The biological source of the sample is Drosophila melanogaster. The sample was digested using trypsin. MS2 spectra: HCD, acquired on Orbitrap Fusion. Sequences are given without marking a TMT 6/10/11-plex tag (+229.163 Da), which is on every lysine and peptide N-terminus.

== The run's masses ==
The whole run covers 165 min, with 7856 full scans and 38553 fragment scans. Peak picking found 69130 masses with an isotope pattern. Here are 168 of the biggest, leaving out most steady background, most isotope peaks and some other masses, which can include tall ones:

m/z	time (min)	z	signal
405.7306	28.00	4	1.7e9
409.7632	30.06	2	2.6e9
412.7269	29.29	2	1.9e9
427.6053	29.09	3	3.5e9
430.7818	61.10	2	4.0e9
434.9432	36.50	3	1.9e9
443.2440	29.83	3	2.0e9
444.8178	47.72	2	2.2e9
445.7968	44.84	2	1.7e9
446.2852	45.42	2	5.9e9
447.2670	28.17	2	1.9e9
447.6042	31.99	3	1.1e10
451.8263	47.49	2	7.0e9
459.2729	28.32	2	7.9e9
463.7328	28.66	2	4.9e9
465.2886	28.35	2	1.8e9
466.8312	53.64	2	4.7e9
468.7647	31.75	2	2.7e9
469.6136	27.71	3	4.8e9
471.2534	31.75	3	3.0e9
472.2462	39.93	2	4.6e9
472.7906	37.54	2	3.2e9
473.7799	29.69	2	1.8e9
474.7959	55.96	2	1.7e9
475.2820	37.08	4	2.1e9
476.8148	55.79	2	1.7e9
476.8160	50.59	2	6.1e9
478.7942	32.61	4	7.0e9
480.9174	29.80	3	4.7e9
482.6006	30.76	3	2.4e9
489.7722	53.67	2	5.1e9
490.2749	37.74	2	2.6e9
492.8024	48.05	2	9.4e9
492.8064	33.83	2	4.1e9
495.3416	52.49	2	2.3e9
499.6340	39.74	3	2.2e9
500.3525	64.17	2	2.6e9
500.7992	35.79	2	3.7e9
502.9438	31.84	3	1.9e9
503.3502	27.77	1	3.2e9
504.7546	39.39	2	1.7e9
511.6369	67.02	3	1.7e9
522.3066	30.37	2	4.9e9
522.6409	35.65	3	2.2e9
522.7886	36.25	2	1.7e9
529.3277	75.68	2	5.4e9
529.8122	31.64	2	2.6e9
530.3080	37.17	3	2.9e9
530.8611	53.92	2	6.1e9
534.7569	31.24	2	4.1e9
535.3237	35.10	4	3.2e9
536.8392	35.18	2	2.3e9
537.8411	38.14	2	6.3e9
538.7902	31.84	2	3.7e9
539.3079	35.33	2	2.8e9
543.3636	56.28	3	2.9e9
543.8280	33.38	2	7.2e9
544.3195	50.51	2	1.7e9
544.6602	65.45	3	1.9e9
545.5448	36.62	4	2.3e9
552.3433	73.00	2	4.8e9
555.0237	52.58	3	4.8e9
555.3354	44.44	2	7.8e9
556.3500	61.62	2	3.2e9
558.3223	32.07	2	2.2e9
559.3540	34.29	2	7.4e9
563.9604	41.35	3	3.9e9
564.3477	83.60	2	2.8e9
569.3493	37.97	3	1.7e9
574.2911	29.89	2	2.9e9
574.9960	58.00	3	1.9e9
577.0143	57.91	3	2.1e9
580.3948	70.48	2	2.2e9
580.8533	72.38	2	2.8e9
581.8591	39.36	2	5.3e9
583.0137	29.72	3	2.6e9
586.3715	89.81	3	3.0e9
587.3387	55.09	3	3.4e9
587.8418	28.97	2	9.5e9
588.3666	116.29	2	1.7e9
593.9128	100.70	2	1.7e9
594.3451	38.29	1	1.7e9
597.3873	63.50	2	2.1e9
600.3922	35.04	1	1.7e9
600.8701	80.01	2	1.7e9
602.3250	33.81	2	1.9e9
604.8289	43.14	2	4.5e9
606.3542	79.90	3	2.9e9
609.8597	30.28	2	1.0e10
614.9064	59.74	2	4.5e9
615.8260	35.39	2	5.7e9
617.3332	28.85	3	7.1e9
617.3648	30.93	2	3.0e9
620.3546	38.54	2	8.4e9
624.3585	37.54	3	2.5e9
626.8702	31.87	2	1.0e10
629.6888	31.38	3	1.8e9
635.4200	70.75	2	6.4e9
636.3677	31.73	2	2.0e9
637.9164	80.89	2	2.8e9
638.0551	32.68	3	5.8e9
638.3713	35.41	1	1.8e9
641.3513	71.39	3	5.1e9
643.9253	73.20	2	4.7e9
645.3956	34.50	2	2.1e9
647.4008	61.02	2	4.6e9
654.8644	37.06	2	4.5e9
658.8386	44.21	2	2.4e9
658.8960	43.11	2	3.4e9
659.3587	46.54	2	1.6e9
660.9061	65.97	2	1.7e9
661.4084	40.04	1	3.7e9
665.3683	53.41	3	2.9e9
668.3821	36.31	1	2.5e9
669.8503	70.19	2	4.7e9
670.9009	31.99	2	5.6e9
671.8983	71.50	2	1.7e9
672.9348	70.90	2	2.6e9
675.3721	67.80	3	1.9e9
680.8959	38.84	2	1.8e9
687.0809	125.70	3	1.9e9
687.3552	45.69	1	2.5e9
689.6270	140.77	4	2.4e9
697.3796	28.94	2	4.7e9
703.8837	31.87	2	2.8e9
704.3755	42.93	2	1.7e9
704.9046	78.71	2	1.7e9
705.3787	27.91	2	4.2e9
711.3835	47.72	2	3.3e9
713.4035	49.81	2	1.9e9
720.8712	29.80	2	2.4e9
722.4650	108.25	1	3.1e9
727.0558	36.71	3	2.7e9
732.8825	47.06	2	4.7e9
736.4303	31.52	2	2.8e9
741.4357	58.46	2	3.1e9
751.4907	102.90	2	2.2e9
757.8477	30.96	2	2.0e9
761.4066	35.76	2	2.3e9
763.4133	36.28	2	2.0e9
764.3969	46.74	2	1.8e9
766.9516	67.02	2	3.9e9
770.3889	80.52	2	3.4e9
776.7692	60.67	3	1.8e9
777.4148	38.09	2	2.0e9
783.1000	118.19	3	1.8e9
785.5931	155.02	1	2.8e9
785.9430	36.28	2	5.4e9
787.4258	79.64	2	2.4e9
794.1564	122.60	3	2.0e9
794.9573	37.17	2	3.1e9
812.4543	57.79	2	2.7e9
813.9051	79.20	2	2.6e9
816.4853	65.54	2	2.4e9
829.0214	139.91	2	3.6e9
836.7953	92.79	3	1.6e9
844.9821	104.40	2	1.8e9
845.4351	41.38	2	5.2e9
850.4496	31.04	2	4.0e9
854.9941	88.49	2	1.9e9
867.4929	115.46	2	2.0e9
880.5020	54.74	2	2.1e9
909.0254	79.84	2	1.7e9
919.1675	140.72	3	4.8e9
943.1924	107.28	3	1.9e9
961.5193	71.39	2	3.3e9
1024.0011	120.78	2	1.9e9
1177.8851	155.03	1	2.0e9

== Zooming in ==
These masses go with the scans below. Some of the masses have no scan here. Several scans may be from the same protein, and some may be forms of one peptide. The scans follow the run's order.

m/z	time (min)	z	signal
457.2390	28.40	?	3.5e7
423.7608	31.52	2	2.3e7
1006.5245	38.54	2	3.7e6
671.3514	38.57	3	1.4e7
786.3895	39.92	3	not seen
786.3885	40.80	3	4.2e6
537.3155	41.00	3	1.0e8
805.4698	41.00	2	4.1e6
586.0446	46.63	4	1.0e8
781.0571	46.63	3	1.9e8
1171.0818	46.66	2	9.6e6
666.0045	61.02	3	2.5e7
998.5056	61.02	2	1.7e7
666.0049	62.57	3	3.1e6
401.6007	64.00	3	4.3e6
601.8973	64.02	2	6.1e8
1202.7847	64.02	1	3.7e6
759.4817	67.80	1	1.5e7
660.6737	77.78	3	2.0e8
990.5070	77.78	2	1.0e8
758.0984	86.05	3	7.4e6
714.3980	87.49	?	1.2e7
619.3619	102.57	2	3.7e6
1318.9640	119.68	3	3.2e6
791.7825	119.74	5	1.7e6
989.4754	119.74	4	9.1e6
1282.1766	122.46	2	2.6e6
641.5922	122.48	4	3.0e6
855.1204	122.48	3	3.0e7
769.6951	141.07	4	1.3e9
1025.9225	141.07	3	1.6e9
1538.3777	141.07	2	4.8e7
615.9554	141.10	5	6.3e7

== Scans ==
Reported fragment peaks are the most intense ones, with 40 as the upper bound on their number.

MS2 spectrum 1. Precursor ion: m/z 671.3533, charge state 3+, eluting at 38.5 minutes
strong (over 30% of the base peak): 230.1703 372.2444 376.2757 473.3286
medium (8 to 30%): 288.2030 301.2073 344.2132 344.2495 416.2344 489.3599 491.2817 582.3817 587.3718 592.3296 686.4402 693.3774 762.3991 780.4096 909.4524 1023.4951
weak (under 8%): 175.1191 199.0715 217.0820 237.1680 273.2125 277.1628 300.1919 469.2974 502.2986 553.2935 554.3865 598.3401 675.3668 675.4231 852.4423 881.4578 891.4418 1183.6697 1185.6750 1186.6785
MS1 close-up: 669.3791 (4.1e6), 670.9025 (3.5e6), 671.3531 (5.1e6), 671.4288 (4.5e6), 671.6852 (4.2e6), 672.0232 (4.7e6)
Labelled peaks:
  376.2757 y1+ +K
  473.3286 y2+ +P
  237.1680 y2++
  587.3718 y3+ +N
  686.4402 y4+ +V
  344.2132 b1+ +N
  491.2817 b2+ +F
  592.3296 b3+ +T
  693.3774 b4+ +T
  780.4096 b5+ +S
  909.4524 b6+ +E
  1023.4951 b7+ +N
  675.3668 b4-H2O+
  762.3991 b5-H2O+
  891.4418 b6-H2O+
  881.4578 a6+
  199.0715 int(SE-H2O)
  217.0820 int(SE)
  230.1703 whole tag
Candidate sequences:
* NFTTSENSSEVNPK (0.90)

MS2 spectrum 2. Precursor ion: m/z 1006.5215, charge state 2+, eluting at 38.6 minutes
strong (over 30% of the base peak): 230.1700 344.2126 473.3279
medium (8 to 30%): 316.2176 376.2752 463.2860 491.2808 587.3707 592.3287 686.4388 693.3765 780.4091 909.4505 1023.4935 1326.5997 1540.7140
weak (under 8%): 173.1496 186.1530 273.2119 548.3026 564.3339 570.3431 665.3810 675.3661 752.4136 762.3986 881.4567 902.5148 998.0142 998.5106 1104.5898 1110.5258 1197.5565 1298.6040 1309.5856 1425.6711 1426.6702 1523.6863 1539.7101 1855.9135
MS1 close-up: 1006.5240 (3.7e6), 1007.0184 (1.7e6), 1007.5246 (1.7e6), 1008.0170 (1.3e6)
Same neutral mass as scan 1, in a different charge state and at about the same time. Shared peaks include that scan's b4+, b5+, b6+, b7+, y1+, y2+, y3+ and y4+.
Labelled peaks:
  376.2752 y1+ +K
  473.3279 y2+ +P
  587.3707 y3+ +N
  686.4388 y4+ +V
  902.5148 y6+ +SE
  344.2126 b1+ +N
  491.2808 b2+ +F
  592.3287 b3+ +T
  693.3765 b4+ +T
  780.4091 b5+ +S
  909.4505 b6+ +E
  1023.4935 b7+ +N
  1110.5258 b8+ +S
  1197.5565 b9+ +S
  1326.5997 b10+ +E
  1425.6711 b11+ +V
  1539.7101 b12+ +N
  570.3431 y3-NH3+
  675.3661 b4-H2O+
  762.3986 b5-H2O+
  316.2176 a1+
  463.2860 a2+
  564.3339 a3+
  665.3810 a4+
  752.4136 a5+
  881.4567 a6+
  1298.6040 a10+
  998.0142 prec-NH3++
  230.1700 whole tag
  998.5106 prec-NH3++ M+1
  1426.6702 b11+ M+1
  1540.7140 b12+ M+1
Candidate sequences:
* NFTTSENSSEVNPK (0.99)

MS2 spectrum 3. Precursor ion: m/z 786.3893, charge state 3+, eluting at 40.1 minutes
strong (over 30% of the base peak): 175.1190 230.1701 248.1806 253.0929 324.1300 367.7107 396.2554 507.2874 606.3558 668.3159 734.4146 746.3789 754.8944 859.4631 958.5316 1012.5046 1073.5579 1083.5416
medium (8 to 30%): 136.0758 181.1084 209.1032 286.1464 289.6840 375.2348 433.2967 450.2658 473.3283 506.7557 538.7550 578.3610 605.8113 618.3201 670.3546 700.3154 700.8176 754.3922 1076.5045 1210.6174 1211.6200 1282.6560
Labelled peaks:
  175.1190 y1+ +R
  375.2348 y3+ +SL
  618.3201 y5+ +NE
  746.3789 y6+ +Q
  859.4631 y7+ +L
  958.5316 y8+ +V
  1073.5579 y9+ +D
  1210.6174 y10+ +H
  605.8113 y10++
  286.1464 b3++ +M(+15.99)HG
  670.3546 b4+ +V
  1076.5045 b7+ +QYD
  538.7550 b7++
  700.3154 b10++ +AHD
  450.2658 b2-CH4SO+
  507.2874 b3-CH4SO+
  606.3558 b4-CH4SO+
  734.4146 b5-CH4SO+
  1012.5046 b7-CH4SO+
  1083.5416 b8-CH4SO+
  324.1300 int(DAH)
  136.0758 imm. Y
  230.1701 whole tag
  700.8176 b10++ M+1
Candidate sequences:
* M(+15.99)HGVQYDAHDVLQNESLR (0.99)

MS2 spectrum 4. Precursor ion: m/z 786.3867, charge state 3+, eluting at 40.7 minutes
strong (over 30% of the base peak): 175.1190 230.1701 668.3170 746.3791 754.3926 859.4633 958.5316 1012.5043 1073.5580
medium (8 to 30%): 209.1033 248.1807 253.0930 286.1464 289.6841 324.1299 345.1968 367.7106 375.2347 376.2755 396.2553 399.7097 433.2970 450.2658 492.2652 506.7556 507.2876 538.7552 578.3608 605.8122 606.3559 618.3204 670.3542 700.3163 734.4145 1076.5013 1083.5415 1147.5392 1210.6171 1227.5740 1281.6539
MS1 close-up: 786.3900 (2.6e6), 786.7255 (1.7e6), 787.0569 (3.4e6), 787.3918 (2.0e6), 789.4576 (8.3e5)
Same precursor as scan 3. The peaks in common include scan 3's y3+, y5+, y6+, y7+, y8+, y9+, y10+ and y10++.
Labelled peaks:
  175.1190 y1+ +R
  375.2347 y3+ +SL
  618.3204 y5+ +NE
  746.3791 y6+ +Q
  859.4633 y7+ +L
  958.5316 y8+ +V
  1073.5580 y9+ +D
  1210.6171 y10+ +H
  605.8122 y10++
  1281.6539 y11+ +A
  286.1464 b3++ +M(+15.99)HG
  670.3542 b4+ +V
  399.7097 b5++ +Q
  1076.5013 b7+ +YD
  538.7552 b7++
  1147.5392 b8+ +A
  700.3163 b10++ +HD
  450.2658 b2-CH4SO+
  507.2876 b3-CH4SO+
  606.3559 b4-CH4SO+
  734.4145 b5-CH4SO+
  1012.5043 b7-CH4SO+
  1083.5415 b8-CH4SO+
  209.1033 int(AH)
  253.0930 int(HD)
  324.1299 int(DAH)
  230.1701 whole tag
Candidate sequences:
* M(+15.99)HGVQYDAHDVLQNESLR (0.99)

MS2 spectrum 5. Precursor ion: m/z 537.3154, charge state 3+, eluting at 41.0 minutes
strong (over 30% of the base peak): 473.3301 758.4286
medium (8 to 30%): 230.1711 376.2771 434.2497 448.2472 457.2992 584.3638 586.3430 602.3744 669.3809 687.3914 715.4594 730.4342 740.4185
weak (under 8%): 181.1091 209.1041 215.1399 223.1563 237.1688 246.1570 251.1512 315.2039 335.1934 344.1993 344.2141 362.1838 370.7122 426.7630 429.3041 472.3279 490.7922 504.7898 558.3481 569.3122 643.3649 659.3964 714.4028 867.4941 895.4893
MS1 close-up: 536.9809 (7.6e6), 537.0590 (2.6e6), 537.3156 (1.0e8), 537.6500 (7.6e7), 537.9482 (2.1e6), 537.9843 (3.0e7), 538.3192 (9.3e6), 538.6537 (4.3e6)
Labelled peaks:
  376.2771 y1+ +K
  473.3301 y2+ +P
  237.1688 y2++
  602.3744 y3+ +E
  715.4594 y4+ +L
  426.7630 y5++ +H
  344.2141 b1+ +N
  457.2992 b2+ +L
  586.3430 b3+ +E
  687.3914 b4+ +T
  758.4286 b5+ +A
  895.4893 b6+ +H
  448.2472 b6++
  504.7898 b7++ +L
  569.3122 b8++ +E
  584.3638 y3-H2O+
  669.3809 b4-H2O+
  740.4185 b5-H2O+
  429.3041 a2+
  558.3481 a3+
  659.3964 a4+
  730.4342 a5+
  867.4941 a6+
  181.1091 int(AH-CO)
  209.1041 int(AH)
  223.1563 int(HL-CO)
  251.1512 int(HL)
  230.1711 whole tag
Candidate sequences:
* NLETAHLEPK (0.99)

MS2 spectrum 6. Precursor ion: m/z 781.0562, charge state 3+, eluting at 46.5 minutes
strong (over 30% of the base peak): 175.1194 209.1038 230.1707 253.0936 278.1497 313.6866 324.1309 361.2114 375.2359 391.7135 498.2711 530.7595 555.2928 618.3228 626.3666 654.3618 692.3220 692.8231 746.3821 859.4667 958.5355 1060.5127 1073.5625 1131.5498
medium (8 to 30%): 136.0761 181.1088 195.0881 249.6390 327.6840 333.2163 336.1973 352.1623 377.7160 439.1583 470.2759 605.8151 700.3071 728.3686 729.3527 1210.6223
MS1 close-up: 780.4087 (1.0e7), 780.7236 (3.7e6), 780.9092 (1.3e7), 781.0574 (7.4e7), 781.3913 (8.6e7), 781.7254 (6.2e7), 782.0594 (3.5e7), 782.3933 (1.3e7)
Against scan 4, this peptide measures about 15.99 Da lighter. Shared peaks include that scan's y3+, y5+, y6+, y7+, y8+, y9+, y10+ and y10++. Moved by the same mass, divided by the ion's charge: scan 4's b3++ to 278.1497, b4+ to 654.3618, b5++ to 391.7135, b7+ to 1060.5127, b7++ to 530.7595.
Labelled peaks:
  175.1194 y1+ +R
  375.2359 y3+ +SL
  618.3228 y5+ +NE
  746.3821 y6+ +Q
  859.4667 y7+ +L
  958.5355 y8+ +V
  1073.5625 y9+ +D
  1210.6223 y10+ +H
  605.8151 y10++
  361.2114 b1+ +M
  498.2711 b2+ +H
  249.6390 b2++
  555.2928 b3+ +G
  278.1497 b3++
  654.3618 b4+ +V
  327.6840 b4++
  391.7135 b5++ +Q
  1060.5127 b7+ +YD
  530.7595 b7++
  1131.5498 b8+ +A
  692.3220 b10++ +HD
  728.3686 y6-H2O+
  729.3527 y6-NH3+
  333.2163 a1+
  470.2759 a2+
  626.3666 a4+
  181.1088 int(AH-CO)
  195.0881 int(HG)
  209.1038 int(AH)
  253.0936 int(HD)
  324.1309 int(DAH)
  352.1623 int(HDV)
  439.1583 int(DAHD)
  136.0761 imm. Y
  230.1707 whole tag
  692.8231 b10++ M+1
Candidate sequences:
* MHGVQYDAHDVLQNESLR (0.99)

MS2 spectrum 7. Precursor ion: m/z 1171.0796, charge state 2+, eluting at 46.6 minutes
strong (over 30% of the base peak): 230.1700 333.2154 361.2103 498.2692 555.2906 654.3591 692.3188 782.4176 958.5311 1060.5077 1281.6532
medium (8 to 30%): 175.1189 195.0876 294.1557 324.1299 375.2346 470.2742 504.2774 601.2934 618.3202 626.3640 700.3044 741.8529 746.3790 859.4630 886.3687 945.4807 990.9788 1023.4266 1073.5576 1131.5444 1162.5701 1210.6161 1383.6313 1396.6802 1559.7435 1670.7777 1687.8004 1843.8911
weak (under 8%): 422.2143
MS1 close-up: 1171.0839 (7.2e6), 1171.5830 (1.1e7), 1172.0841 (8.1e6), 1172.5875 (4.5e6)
Same neutral mass as scan 6, at another charge and at about the same time. The peaks in common include that scan's y1+, y3+, y5+, y6+, y7+, y8+, y9+ and y10+.
Labelled peaks:
  175.1189 y1+ +R
  375.2346 y3+ +SL
  504.2774 y4+ +E
  618.3202 y5+ +N
  746.3790 y6+ +Q
  859.4630 y7+ +L
  958.5311 y8+ +V
  1073.5576 y9+ +D
  1210.6161 y10+ +H
  1281.6532 y11+ +A
  1396.6802 y12+ +D
  1559.7435 y13+ +Y
  1687.8004 y14+ +Q
  1843.8911 y16+ +GV
  990.9788 y17++ +H
  361.2103 b1+ +M
  498.2692 b2+ +H
  555.2906 b3+ +G
  654.3591 b4+ +V
  782.4176 b5+ +Q
  945.4807 b6+ +Y
  1060.5077 b7+ +D
  1131.5444 b8+ +A
  1383.6313 b10+ +HD
  692.3188 b10++
  741.8529 b11++ +V
  601.2934 y5-NH3+
  1670.7777 y14-NH3+
  333.2154 a1+
  470.2742 a2+
  626.3640 a4+
  1162.5701 prec-NH3++
  195.0876 int(HG)
  294.1557 int(HGV)
  324.1299 int(DAH)
  422.2143 int(HGVQ)
  230.1700 whole tag
Candidate sequences:
* MHGVQYDAHDVLQNESLR (0.99)

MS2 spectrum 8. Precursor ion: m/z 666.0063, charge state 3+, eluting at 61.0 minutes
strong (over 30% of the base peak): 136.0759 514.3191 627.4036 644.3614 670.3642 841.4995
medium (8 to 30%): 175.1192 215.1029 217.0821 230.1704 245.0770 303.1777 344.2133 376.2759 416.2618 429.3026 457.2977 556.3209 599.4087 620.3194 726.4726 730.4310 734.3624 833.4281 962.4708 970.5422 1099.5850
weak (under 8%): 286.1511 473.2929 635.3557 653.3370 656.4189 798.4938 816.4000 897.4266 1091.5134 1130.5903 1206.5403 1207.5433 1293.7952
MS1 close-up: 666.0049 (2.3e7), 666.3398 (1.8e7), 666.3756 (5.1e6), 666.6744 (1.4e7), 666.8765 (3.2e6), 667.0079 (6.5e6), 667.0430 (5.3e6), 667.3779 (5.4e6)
Labelled peaks:
  175.1192 y1+ +R
  303.1777 y2+ +Q
  416.2618 y3+ +L
  620.3194 y5+ +GM(+15.99)
  734.3624 y6+ +N
  897.4266 y7+ +Y
  344.2133 b1+ +N
  457.2977 b2+ +I
  514.3191 b3+ +G
  627.4036 b4+ +I
  726.4726 b5+ +V
  841.4995 b6+ +D
  970.5422 b7+ +E
  1099.5850 b8+ +E
  286.1511 y2-NH3+
  556.3209 y5-CH4SO+
  670.3642 y6-CH4SO+
  833.4281 y7-CH4SO+
  962.4708 y8-CH4SO+
  1091.5134 y9-CH4SO+
  1206.5403 y10-CH4SO+
  429.3026 a2+
  599.4087 a4+
  215.1029 int(VD)
  217.0821 int(DE-CO)
  245.0770 int(DE)
  136.0759 imm. Y
  230.1704 whole tag
  1207.5433 y10-CH4SO+ M+1
Candidate sequences:
* NIGIVDEEYNGM(+15.99)LQR (0.99)

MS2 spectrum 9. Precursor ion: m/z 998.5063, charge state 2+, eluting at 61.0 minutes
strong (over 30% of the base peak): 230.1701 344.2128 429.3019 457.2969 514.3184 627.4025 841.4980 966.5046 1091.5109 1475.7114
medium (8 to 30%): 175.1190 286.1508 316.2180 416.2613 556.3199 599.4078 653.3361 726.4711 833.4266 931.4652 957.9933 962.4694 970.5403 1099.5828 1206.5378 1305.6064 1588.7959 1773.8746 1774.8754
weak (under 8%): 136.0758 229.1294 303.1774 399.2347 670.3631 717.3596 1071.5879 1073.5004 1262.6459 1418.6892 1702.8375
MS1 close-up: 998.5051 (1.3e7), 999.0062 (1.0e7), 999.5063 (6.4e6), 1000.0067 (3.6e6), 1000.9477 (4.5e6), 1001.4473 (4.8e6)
Same neutral mass as scan 8, in a different charge state and at about the same time. Recurring here: that scan's b4+, b5+, b6+, b7+, b8+, y1+, y2+ and y3+.
Labelled peaks:
  175.1190 y1+ +R
  303.1774 y2+ +Q
  416.2613 y3+ +L
  344.2128 b1+ +N
  457.2969 b2+ +I
  514.3184 b3+ +G
  627.4025 b4+ +I
  726.4711 b5+ +V
  841.4980 b6+ +D
  970.5403 b7+ +E
  1099.5828 b8+ +E
  1262.6459 b9+ +Y
  286.1508 y2-NH3+
  399.2347 y3-NH3+
  556.3199 y5-CH4SO+
  670.3631 y6-CH4SO+
  833.4266 y7-CH4SO+
  962.4694 y8-CH4SO+
  1091.5109 y9-CH4SO+
  1206.5378 y10-CH4SO+
  1305.6064 y11-CH4SO+
  1418.6892 y12-CH4SO+
  1475.7114 y13-CH4SO+
  1588.7959 y14-CH4SO+
  316.2180 a1+
  429.3019 a2+
  599.4078 a4+
  1071.5879 a8+
  966.5046 prec-CH4SO++
  136.0758 imm. Y
  230.1701 whole tag
Candidate sequences:
* NIGIVDEEYNGM(+15.99)LQR (0.99)

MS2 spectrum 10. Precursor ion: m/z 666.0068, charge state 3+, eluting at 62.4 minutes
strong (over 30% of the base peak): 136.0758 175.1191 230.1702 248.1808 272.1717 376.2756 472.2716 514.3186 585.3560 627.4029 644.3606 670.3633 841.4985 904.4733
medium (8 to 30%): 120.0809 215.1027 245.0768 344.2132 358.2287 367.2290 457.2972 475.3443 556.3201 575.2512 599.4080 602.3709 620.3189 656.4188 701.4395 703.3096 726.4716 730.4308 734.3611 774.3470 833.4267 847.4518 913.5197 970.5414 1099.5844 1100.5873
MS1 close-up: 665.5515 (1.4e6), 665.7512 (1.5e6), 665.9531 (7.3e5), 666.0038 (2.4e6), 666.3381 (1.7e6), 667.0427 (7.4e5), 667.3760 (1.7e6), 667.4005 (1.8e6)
The same neutral mass as scan 9, in a different charge state. The peaks in common include that scan's b2+, b3+, b4+, b5+, b6+, b7+, b8+ and y1+.
Labelled peaks:
  175.1191 y1+ +R
  620.3189 y5+
  734.3611 y6+ +N
  344.2132 b1+ +N
  457.2972 b2+ +I
  514.3186 b3+ +G
  627.4029 b4+ +I
  726.4716 b5+ +V
  841.4985 b6+ +D
  970.5414 b7+ +E
  1099.5844 b8+ +E
  556.3201 y5-CH4SO+
  670.3633 y6-CH4SO+
  833.4267 y7-CH4SO+
  599.4080 a4+
  136.0758 imm. Y
  230.1702 whole tag
  1100.5873 b8+ M+1
Candidate sequences:
* NIGIVDEEYNGM(+15.99)LQR (0.99)

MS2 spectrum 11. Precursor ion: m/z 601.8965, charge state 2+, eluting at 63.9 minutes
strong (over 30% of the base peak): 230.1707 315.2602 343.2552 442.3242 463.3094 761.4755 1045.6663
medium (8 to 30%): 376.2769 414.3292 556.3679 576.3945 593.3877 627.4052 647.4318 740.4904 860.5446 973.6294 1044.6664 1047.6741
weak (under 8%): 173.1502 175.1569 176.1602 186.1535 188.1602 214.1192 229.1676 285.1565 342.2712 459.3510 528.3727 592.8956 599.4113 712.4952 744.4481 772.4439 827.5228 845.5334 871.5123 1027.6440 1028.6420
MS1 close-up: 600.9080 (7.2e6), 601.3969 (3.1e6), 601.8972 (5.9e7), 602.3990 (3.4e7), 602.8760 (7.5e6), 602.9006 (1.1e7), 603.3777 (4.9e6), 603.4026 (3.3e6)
Labelled peaks:
  376.2769 y1+ +K
  463.3094 y2+ +S
  576.3945 y3+ +L
  647.4318 y4+ +A
  761.4755 y5+ +N
  860.5446 y6+ +V
  343.2552 b1+ +L
  442.3242 b2+ +V
  556.3679 b3+ +N
  627.4052 b4+ +A
  740.4904 b5+ +L
  827.5228 b6+ +S
  744.4481 y5-NH3+
  315.2602 a1+
  414.3292 a2+
  528.3727 a3+
  599.4113 a4+
  712.4952 a5+
  592.8956 prec-H2O++
  593.3877 prec-NH3++
  214.1192 int(VN)
  285.1565 int(VNA)
  230.1707 whole tag
Candidate sequences:
* LVNALSK (0.85)
* LVNAISK (0.10)
These differ only by I and L, which have the same mass.

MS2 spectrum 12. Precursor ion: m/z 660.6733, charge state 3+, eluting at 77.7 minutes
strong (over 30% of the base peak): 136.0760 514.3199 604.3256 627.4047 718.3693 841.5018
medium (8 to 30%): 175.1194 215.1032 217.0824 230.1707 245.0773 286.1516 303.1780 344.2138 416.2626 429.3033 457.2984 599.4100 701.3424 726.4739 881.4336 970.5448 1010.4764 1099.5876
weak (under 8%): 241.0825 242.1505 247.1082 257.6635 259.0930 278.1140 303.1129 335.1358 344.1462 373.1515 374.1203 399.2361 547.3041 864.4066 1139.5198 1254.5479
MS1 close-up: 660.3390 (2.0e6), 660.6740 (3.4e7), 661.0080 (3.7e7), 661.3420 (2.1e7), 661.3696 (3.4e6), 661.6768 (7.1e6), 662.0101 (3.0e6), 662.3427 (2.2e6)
Against scan 8, this peptide measures about 16.00 Da lighter. Recurring here: that scan's b4+, b5+, b6+, b7+, b8+, y1+, y2+ and y3+. Moved by the same mass: scan 8's y5+ to 604.3256, y6+ to 718.3693, y7+ to 881.4336.
Labelled peaks:
  175.1194 y1+ +R
  303.1780 y2+ +Q
  416.2626 y3+ +L
  547.3041 y4+ +M
  604.3256 y5+ +G
  718.3693 y6+ +N
  881.4336 y7+ +Y
  1010.4764 y8+ +E
  1139.5198 y9+ +E
  1254.5479 y10+ +D
  344.2138 b1+ +N
  457.2984 b2+ +I
  514.3199 b3+ +G
  627.4047 b4+ +I
  726.4739 b5+ +V
  841.5018 b6+ +D
  970.5448 b7+ +E
  1099.5876 b8+ +E
  286.1516 y2-NH3+
  399.2361 y3-NH3+
  701.3424 y6-NH3+
  864.4066 y7-NH3+
  429.3033 a2+
  599.4100 a4+
  215.1032 int(VD)
  217.0824 int(DE-CO)
  241.0825 int(EE-H2O)
  242.1505 int(LQ)
  245.0773 int(DE)
  259.0930 int(EE)
  278.1140 int(YN)
  303.1129 int(NGM)
  335.1358 int(YNG)
  344.1462 int(VDE)
  374.1203 int(DEE)
  136.0760 imm. Y
  230.1707 whole tag
Candidate sequences:
* NIGIVDEEYNGMLQR (0.99)

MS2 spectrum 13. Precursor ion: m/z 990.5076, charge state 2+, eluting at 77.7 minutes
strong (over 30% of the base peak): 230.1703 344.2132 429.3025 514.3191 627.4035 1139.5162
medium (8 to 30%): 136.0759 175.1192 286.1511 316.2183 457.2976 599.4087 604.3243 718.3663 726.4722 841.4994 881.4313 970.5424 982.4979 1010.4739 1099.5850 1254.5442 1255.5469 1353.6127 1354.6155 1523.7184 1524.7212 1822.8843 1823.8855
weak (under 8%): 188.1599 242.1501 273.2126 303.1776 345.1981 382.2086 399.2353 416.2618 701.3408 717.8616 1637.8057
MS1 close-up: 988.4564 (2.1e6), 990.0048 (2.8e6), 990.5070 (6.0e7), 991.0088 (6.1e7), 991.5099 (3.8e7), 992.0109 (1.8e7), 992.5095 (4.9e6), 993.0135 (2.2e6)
Same neutral mass as scan 12, in a different charge state and at about the same time. Recurring here: scan 12's y2+, y3+, y5+, y6+, y7+, y8+, y9+ and y10+.
Labelled peaks:
  175.1192 y1+ +R
  303.1776 y2+ +Q
  416.2618 y3+ +L
  604.3243 y5+ +GM
  718.3663 y6+ +N
  881.4313 y7+ +Y
  1010.4739 y8+ +E
  1139.5162 y9+ +E
  1254.5442 y10+ +D
  1353.6127 y11+ +V
  1523.7184 y13+ +GI
  344.2132 b1+ +N
  457.2976 b2+ +I
  514.3191 b3+ +G
  627.4035 b4+ +I
  726.4722 b5+ +V
  841.4994 b6+ +D
  970.5424 b7+ +E
  1099.5850 b8+ +E
  286.1511 y2-NH3+
  399.2353 y3-NH3+
  701.3408 y6-NH3+
  316.2183 a1+
  429.3025 a2+
  599.4087 a4+
  242.1501 int(LQ)
  136.0759 imm. Y
  230.1703 whole tag
  1255.5469 y10+ M+1
  1354.6155 y11+ M+1
  1524.7212 y13+ M+1
Candidate sequences:
* NIGIVDEEYNGMLQR (0.99)

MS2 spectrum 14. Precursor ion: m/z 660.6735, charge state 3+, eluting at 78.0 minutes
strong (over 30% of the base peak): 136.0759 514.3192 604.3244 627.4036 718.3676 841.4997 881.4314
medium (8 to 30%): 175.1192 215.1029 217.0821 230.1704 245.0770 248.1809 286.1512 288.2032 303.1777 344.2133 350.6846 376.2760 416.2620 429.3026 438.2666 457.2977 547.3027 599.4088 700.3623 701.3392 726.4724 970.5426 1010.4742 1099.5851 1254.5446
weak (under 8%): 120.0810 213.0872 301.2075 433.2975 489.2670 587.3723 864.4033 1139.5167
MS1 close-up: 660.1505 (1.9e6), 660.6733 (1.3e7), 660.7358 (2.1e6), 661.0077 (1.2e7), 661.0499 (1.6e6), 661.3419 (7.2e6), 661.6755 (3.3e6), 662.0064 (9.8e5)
Same precursor as scan 12 and at about the same time. Recurring here: scan 12's y3+, y4+, y5+, y6+, y7+, y8+, y9+ and y10+.
Labelled peaks:
  175.1192 y1+ +R
  303.1777 y2+ +Q
  416.2620 y3+ +L
  547.3027 y4+ +M
  604.3244 y5+ +G
  718.3676 y6+ +N
  881.4314 y7+ +Y
  1010.4742 y8+ +E
  1139.5167 y9+ +E
  1254.5446 y10+ +D
  344.2133 b1+ +N
  457.2977 b2+ +I
  514.3192 b3+ +G
  627.4036 b4+ +I
  726.4724 b5+ +V
  841.4997 b6+ +D
  970.5426 b7+ +E
  1099.5851 b8+ +E
  286.1512 y2-NH3+
  701.3392 y6-NH3+
  864.4033 y7-NH3+
  429.3026 a2+
  599.4088 a4+
  215.1029 int(VD)
  217.0821 int(DE-CO)
  245.0770 int(DE)
  136.0759 imm. Y
  230.1704 whole tag
Candidate sequences:
* NIGIVDEEYNGMLQR (0.99)

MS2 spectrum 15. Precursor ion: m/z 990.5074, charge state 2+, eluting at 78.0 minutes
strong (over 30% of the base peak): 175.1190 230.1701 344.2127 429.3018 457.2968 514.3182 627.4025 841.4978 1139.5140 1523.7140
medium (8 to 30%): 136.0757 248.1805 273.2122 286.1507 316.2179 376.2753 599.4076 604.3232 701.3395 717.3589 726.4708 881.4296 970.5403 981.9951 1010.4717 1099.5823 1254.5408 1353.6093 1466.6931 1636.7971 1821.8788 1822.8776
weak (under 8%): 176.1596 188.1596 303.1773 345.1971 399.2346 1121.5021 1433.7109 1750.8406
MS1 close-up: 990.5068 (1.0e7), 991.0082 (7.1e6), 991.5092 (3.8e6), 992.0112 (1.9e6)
The same precursor as scan 13 and at about the same time. Shared peaks include scan 13's y2+, y5+, y7+, y8+, y9+, y10+, y11+ and y13+.
Labelled peaks:
  175.1190 y1+ +R
  303.1773 y2+ +Q
  604.3232 y5+ +GML
  881.4296 y7+ +YN
  1010.4717 y8+ +E
  1139.5140 y9+ +E
  1254.5408 y10+ +D
  1353.6093 y11+ +V
  1466.6931 y12+ +I
  1523.7140 y13+ +G
  1636.7971 y14+ +I
  344.2127 b1+ +N
  457.2968 b2+ +I
  514.3182 b3+ +G
  627.4025 b4+ +I
  726.4708 b5+ +V
  841.4978 b6+ +D
  970.5403 b7+ +E
  1099.5823 b8+ +E
  1433.7109 b11+ +YNG
  286.1507 y2-NH3+
  399.2346 y3-NH3+
  701.3395 y6-NH3+
  1121.5021 y9-H2O+
  316.2179 a1+
  429.3018 a2+
  599.4076 a4+
  981.9951 prec-NH3++
  136.0757 imm. Y
  230.1701 whole tag
Candidate sequences:
* NIGIVDEEYNGMLQR (0.99)

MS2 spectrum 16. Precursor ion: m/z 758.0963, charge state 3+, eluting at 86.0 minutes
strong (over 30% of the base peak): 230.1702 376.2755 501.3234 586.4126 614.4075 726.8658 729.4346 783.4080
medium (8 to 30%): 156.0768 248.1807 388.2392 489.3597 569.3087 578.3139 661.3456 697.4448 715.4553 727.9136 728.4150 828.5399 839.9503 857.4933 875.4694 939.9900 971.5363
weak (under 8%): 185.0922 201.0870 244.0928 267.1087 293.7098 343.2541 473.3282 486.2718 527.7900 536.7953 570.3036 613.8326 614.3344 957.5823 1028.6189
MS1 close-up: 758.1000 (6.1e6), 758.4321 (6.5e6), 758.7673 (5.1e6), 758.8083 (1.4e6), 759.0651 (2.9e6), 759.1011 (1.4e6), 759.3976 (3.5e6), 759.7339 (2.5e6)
Labelled peaks:
  376.2755 y1+ +K
  489.3597 y2+ +L
  586.4126 y3+ +P
  293.7098 y3++
  715.4553 y4+ +E
  828.5399 y5+ +L
  957.5823 y6+ +E
  1028.6189 y7+ +A
  388.2392 b2+ +SA
  501.3234 b3+ +I
  614.4075 b4+ +I
  729.4346 b5+ +D
  857.4933 b6+ +Q
  971.5363 b7+ +N
  697.4448 y4-H2O+
  473.3282 a3+
  201.0870 int(AE)
  244.0928 int(DQ)
  230.1702 whole tag
Candidate sequences:
* SAIIDQNTTAAELEPLK (0.99)

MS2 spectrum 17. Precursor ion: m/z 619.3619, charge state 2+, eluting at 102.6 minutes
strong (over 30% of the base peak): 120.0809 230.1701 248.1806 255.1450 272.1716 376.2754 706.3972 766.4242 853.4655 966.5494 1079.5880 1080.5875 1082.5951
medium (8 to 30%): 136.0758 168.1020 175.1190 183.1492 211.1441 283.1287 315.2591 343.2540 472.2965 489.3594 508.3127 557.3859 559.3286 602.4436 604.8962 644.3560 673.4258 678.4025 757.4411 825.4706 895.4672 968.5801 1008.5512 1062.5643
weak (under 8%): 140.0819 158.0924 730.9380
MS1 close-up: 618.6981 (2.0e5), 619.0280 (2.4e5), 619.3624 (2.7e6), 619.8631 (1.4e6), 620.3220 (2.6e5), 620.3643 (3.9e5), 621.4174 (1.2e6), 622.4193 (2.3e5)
Labelled peaks:
  175.1190 y1+ +R
  272.1716 y2+ +P
  766.4242 y6+
  895.4672 y7+ +E
  343.2540 b1+ +L
  472.2965 b2+ +E
  559.3286 b3+ +S
  706.3972 b4+ +F
  853.4655 b5+ +F
  966.5494 b6+ +I
  158.0924 y1-NH3+
  255.1450 y2-NH3+
  315.2591 a1+
  678.4025 a4+
  825.4706 a5+
  183.1492 int(IP-CO)
  211.1441 int(IP)
  120.0809 imm. F
  230.1701 whole tag
Candidate sequences:
* LESFFIPR (0.99)

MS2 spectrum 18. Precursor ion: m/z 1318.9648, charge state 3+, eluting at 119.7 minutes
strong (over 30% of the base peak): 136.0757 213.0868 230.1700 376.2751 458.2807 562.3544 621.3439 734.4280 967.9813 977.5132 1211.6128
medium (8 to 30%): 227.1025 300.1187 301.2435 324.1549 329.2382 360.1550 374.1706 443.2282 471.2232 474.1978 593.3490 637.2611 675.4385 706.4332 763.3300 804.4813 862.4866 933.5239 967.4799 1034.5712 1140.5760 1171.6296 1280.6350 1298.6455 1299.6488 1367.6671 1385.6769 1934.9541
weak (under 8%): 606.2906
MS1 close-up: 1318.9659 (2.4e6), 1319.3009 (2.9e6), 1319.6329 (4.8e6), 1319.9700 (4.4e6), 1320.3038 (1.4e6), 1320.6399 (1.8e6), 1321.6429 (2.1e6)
Labelled peaks:
  376.2751 y1+ +K
  562.3544 y2+ +W
  675.4385 y3+ +L
  804.4813 y4+ +E
  933.5239 y5+ +E
  1034.5712 y6+ +T
  1171.6296 y7+ +H
  967.4799 y13++
  329.2382 b1+ +V
  458.2807 b2+ +E
  621.3439 b3+ +Y
  734.4280 b4+ +I
  862.4866 b5+ +Q
  977.5132 b6+ +D
  1140.5760 b7+ +Y
  1211.6128 b8+ +A
  1298.6455 b9+ +S
  1385.6769 b10+ +S
  1280.6350 b9-H2O+
  1367.6671 b10-H2O+
  301.2435 a1+
  593.3490 a3+
  706.4332 a4+
  213.0868 int(PD)
  227.1025 int(PE)
  300.1187 int(SPD)
  324.1549 int(PPE)
  360.1550 int(PDF)
  374.1706 int(PEF)
  471.2232 int(PPEF)
  474.1978 int(PDFN)
  637.2611 int(PDFNY)
  763.3300 int(PPEFYE)
  136.0757 imm. Y
  230.1700 whole tag
  967.9813 y13++ M+1
  1299.6488 b9+ M+1
Candidate sequences:
* VEYIQDYASSPDFNYPPEFYEHTEELWK (0.99)

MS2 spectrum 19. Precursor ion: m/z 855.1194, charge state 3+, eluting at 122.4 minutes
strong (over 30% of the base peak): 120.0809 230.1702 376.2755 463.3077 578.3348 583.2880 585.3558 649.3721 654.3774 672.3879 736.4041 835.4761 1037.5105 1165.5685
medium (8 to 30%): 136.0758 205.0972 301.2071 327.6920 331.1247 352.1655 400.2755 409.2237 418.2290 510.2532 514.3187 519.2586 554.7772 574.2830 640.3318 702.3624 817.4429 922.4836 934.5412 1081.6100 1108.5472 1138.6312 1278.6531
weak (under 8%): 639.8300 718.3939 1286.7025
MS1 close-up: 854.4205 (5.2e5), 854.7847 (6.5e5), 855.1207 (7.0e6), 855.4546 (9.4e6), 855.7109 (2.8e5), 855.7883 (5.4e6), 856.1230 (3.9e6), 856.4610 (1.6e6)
Labelled peaks:
  376.2755 y1+ +K
  463.3077 y2+ +S
  578.3348 y3+ +D
  649.3721 y4+ +A
  736.4041 y5+ +S
  835.4761 y6+ +V
  934.5412 y7+ +V
  1081.6100 y8+ +F
  1138.6312 y9+ +G
  301.2071 b1+ +A
  400.2755 b2+ +V
  514.3187 b3+ +N
  585.3558 b4+ +A
  672.3879 b5+ +S
  922.4836 b7+ +YS
  1037.5105 b8+ +D
  1108.5472 b9+ +A
  1165.5685 b10+ +G
  1278.6531 b11+ +L
  718.3939 y5-H2O+
  654.3774 b5-H2O+
  817.4429 b6-H2O+
  205.0972 int(FG)
  331.1247 int(SDAG)
  352.1655 int(FGF)
  120.0809 imm. F
  136.0758 imm. Y
  230.1702 whole tag
Candidate sequences:
* AVNASYSDAGLFGFVVSADSK (0.99)

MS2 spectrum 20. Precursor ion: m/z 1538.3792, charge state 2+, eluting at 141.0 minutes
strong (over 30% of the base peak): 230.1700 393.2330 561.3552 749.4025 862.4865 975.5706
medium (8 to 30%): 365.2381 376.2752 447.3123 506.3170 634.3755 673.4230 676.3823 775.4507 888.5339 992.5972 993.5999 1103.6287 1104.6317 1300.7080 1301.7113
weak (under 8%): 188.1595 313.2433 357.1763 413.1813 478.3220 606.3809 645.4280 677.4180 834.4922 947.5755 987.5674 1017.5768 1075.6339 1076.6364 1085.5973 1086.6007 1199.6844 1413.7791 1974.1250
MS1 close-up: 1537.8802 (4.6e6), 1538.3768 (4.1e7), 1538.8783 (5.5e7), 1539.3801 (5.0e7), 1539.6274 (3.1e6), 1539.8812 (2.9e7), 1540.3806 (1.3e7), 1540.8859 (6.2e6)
Labelled peaks:
  376.2752 y1+ +K
  447.3123 y2+ +A
  561.3552 y3+ +N
  676.3823 y4+ +D
  775.4507 y5+ +V
  888.5339 y6+ +L
  1017.5768 y7+ +E
  1300.7080 y9+ +PW
  393.2330 b1+ +Y
  506.3170 b2+ +L
  634.3755 b3+ +Q
  749.4025 b4+ +D
  862.4865 b5+ +L
  975.5706 b6+ +L
  1103.6287 b7+ +Q
  1086.6007 b7-NH3+
  365.2381 a1+
  478.3220 a2+
  606.3809 a3+
  834.4922 a5+
  947.5755 a6+
  1075.6339 a7+
  357.1763 int(LQD)
  413.1813 int(PWE)
  673.4230 int(PAFK)
  230.1700 whole tag
  1076.6364 a7+ M+1
  1104.6317 b7+ M+1
  1301.7113 y9+ M+1
Candidate sequences:
* YLQDLLQPAFKPWELVDNAK (0.99)

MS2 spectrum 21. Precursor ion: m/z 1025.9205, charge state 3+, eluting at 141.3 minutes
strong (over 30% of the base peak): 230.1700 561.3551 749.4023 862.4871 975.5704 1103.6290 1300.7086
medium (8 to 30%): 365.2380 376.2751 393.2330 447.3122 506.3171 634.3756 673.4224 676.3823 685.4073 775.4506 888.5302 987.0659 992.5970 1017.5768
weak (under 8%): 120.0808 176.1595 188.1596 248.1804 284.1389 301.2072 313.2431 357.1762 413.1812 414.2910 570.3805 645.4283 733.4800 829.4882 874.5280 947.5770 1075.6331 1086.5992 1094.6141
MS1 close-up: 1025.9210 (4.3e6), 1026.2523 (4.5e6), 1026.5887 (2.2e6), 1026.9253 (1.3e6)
The same neutral mass as scan 20, in a different charge state and at about the same time. The peaks in common include scan 20's y1+, y2+, y3+, y4+, y5+, y6+, y7+ and y9+.
Labelled peaks:
  376.2751 y1+ +K
  447.3122 y2+ +A
  561.3551 y3+ +N
  676.3823 y4+ +D
  775.4506 y5+ +V
  888.5302 y6+ +L
  1017.5768 y7+ +E
  1300.7086 y9+ +PW
  829.4882 y10++ +K
  987.0659 y13++ +PAF
  393.2330 b1+ +Y
  506.3171 b2+ +L
  634.3756 b3+ +Q
  749.4023 b4+ +D
  862.4871 b5+ +L
  975.5704 b6+ +L
  1103.6290 b7+ +Q
  1094.6141 b14++
  1086.5992 b7-NH3+
  365.2380 a1+
  947.5770 a6+
  1075.6331 a7+
  284.1389 int(PW)
  357.1762 int(LQD)
  413.1812 int(PWE)
  673.4224 int(PAFK)
  120.0808 imm. F
  230.1700 whole tag
Candidate sequences:
* YLQDLLQPAFKPWELVDNAK (0.99)

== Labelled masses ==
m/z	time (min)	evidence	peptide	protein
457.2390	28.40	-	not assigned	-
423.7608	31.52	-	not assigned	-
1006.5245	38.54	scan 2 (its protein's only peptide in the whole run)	NFTTSENSSEVNPK	Asator (rests on one peptide)
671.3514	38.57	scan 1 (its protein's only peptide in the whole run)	NFTTSENSSEVNPK	Asator (rests on one peptide)
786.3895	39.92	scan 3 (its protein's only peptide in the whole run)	M(+15.99)HGVQYDAHDVLQNESLR	Grx5 (rests on one peptide)
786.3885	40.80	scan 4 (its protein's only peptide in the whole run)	M(+15.99)HGVQYDAHDVLQNESLR	Grx5 (rests on one peptide)
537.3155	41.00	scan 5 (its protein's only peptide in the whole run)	NLETAHLEPK	Hou (rests on one peptide)
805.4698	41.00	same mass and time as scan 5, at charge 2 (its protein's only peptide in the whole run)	NLETAHLEPK	Hou (rests on one peptide)
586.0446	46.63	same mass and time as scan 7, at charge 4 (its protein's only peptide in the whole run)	MHGVQYDAHDVLQNESLR	Grx5 (rests on one peptide)
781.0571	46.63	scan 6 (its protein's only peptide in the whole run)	MHGVQYDAHDVLQNESLR	Grx5 (rests on one peptide)
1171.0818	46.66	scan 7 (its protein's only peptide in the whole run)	MHGVQYDAHDVLQNESLR	Grx5 (rests on one peptide)
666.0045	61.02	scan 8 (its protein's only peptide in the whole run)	NIGIVDEEYNGM(+15.99)LQR	RH05486p (Q5BII6) (rests on one peptide)
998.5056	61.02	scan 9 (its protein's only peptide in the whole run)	NIGIVDEEYNGM(+15.99)LQR	RH05486p (Q5BII6) (rests on one peptide)
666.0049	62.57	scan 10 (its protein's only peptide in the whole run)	NIGIVDEEYNGM(+15.99)LQR	RH05486p (Q5BII6) (rests on one peptide)
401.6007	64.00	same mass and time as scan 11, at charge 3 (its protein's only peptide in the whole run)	LVNALSK	Kyat (rests on one peptide)
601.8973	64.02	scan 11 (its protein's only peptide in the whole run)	LVNALSK	Kyat (rests on one peptide)
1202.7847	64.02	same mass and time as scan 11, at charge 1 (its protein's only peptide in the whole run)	LVNALSK	Kyat (rests on one peptide)
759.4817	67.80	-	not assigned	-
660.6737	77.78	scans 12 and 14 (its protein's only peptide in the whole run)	NIGIVDEEYNGMLQR	RH05486p (Q5BII6) (rests on one peptide)
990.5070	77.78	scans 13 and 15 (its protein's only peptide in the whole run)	NIGIVDEEYNGMLQR	RH05486p (Q5BII6) (rests on one peptide)
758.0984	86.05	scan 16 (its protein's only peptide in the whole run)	SAIIDQNTTAAELEPLK	Mct1 (rests on one peptide)
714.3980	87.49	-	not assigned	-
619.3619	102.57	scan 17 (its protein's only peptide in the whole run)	LESFFIPR	CG14230 (rests on one peptide)
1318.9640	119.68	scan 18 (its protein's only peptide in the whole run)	VEYIQDYASSPDFNYPPEFYEHTEELWK	Galphas (rests on one peptide)
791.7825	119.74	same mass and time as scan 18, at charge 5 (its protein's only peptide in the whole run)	VEYIQDYASSPDFNYPPEFYEHTEELWK	Galphas (rests on one peptide)
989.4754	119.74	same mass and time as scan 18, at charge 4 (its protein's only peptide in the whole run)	VEYIQDYASSPDFNYPPEFYEHTEELWK	Galphas (rests on one peptide)
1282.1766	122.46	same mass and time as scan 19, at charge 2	AVNASYSDAGLFGFVVSADSK	UQCR-C2
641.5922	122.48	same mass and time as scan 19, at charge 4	AVNASYSDAGLFGFVVSADSK	UQCR-C2
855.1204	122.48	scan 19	AVNASYSDAGLFGFVVSADSK	UQCR-C2
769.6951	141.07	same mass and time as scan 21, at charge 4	YLQDLLQPAFKPWELVDNAK	UQCR-C2
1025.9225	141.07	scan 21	YLQDLLQPAFKPWELVDNAK	UQCR-C2
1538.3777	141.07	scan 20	YLQDLLQPAFKPWELVDNAK	UQCR-C2
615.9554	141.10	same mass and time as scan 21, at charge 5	YLQDLLQPAFKPWELVDNAK	UQCR-C2

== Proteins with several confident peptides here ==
- Scans 19, 20 and 21: 2 peptides of AT02348p (UQCR-C2, Q9VV75). These scans cover residues 130-149 and 314-334 of its 440 residues.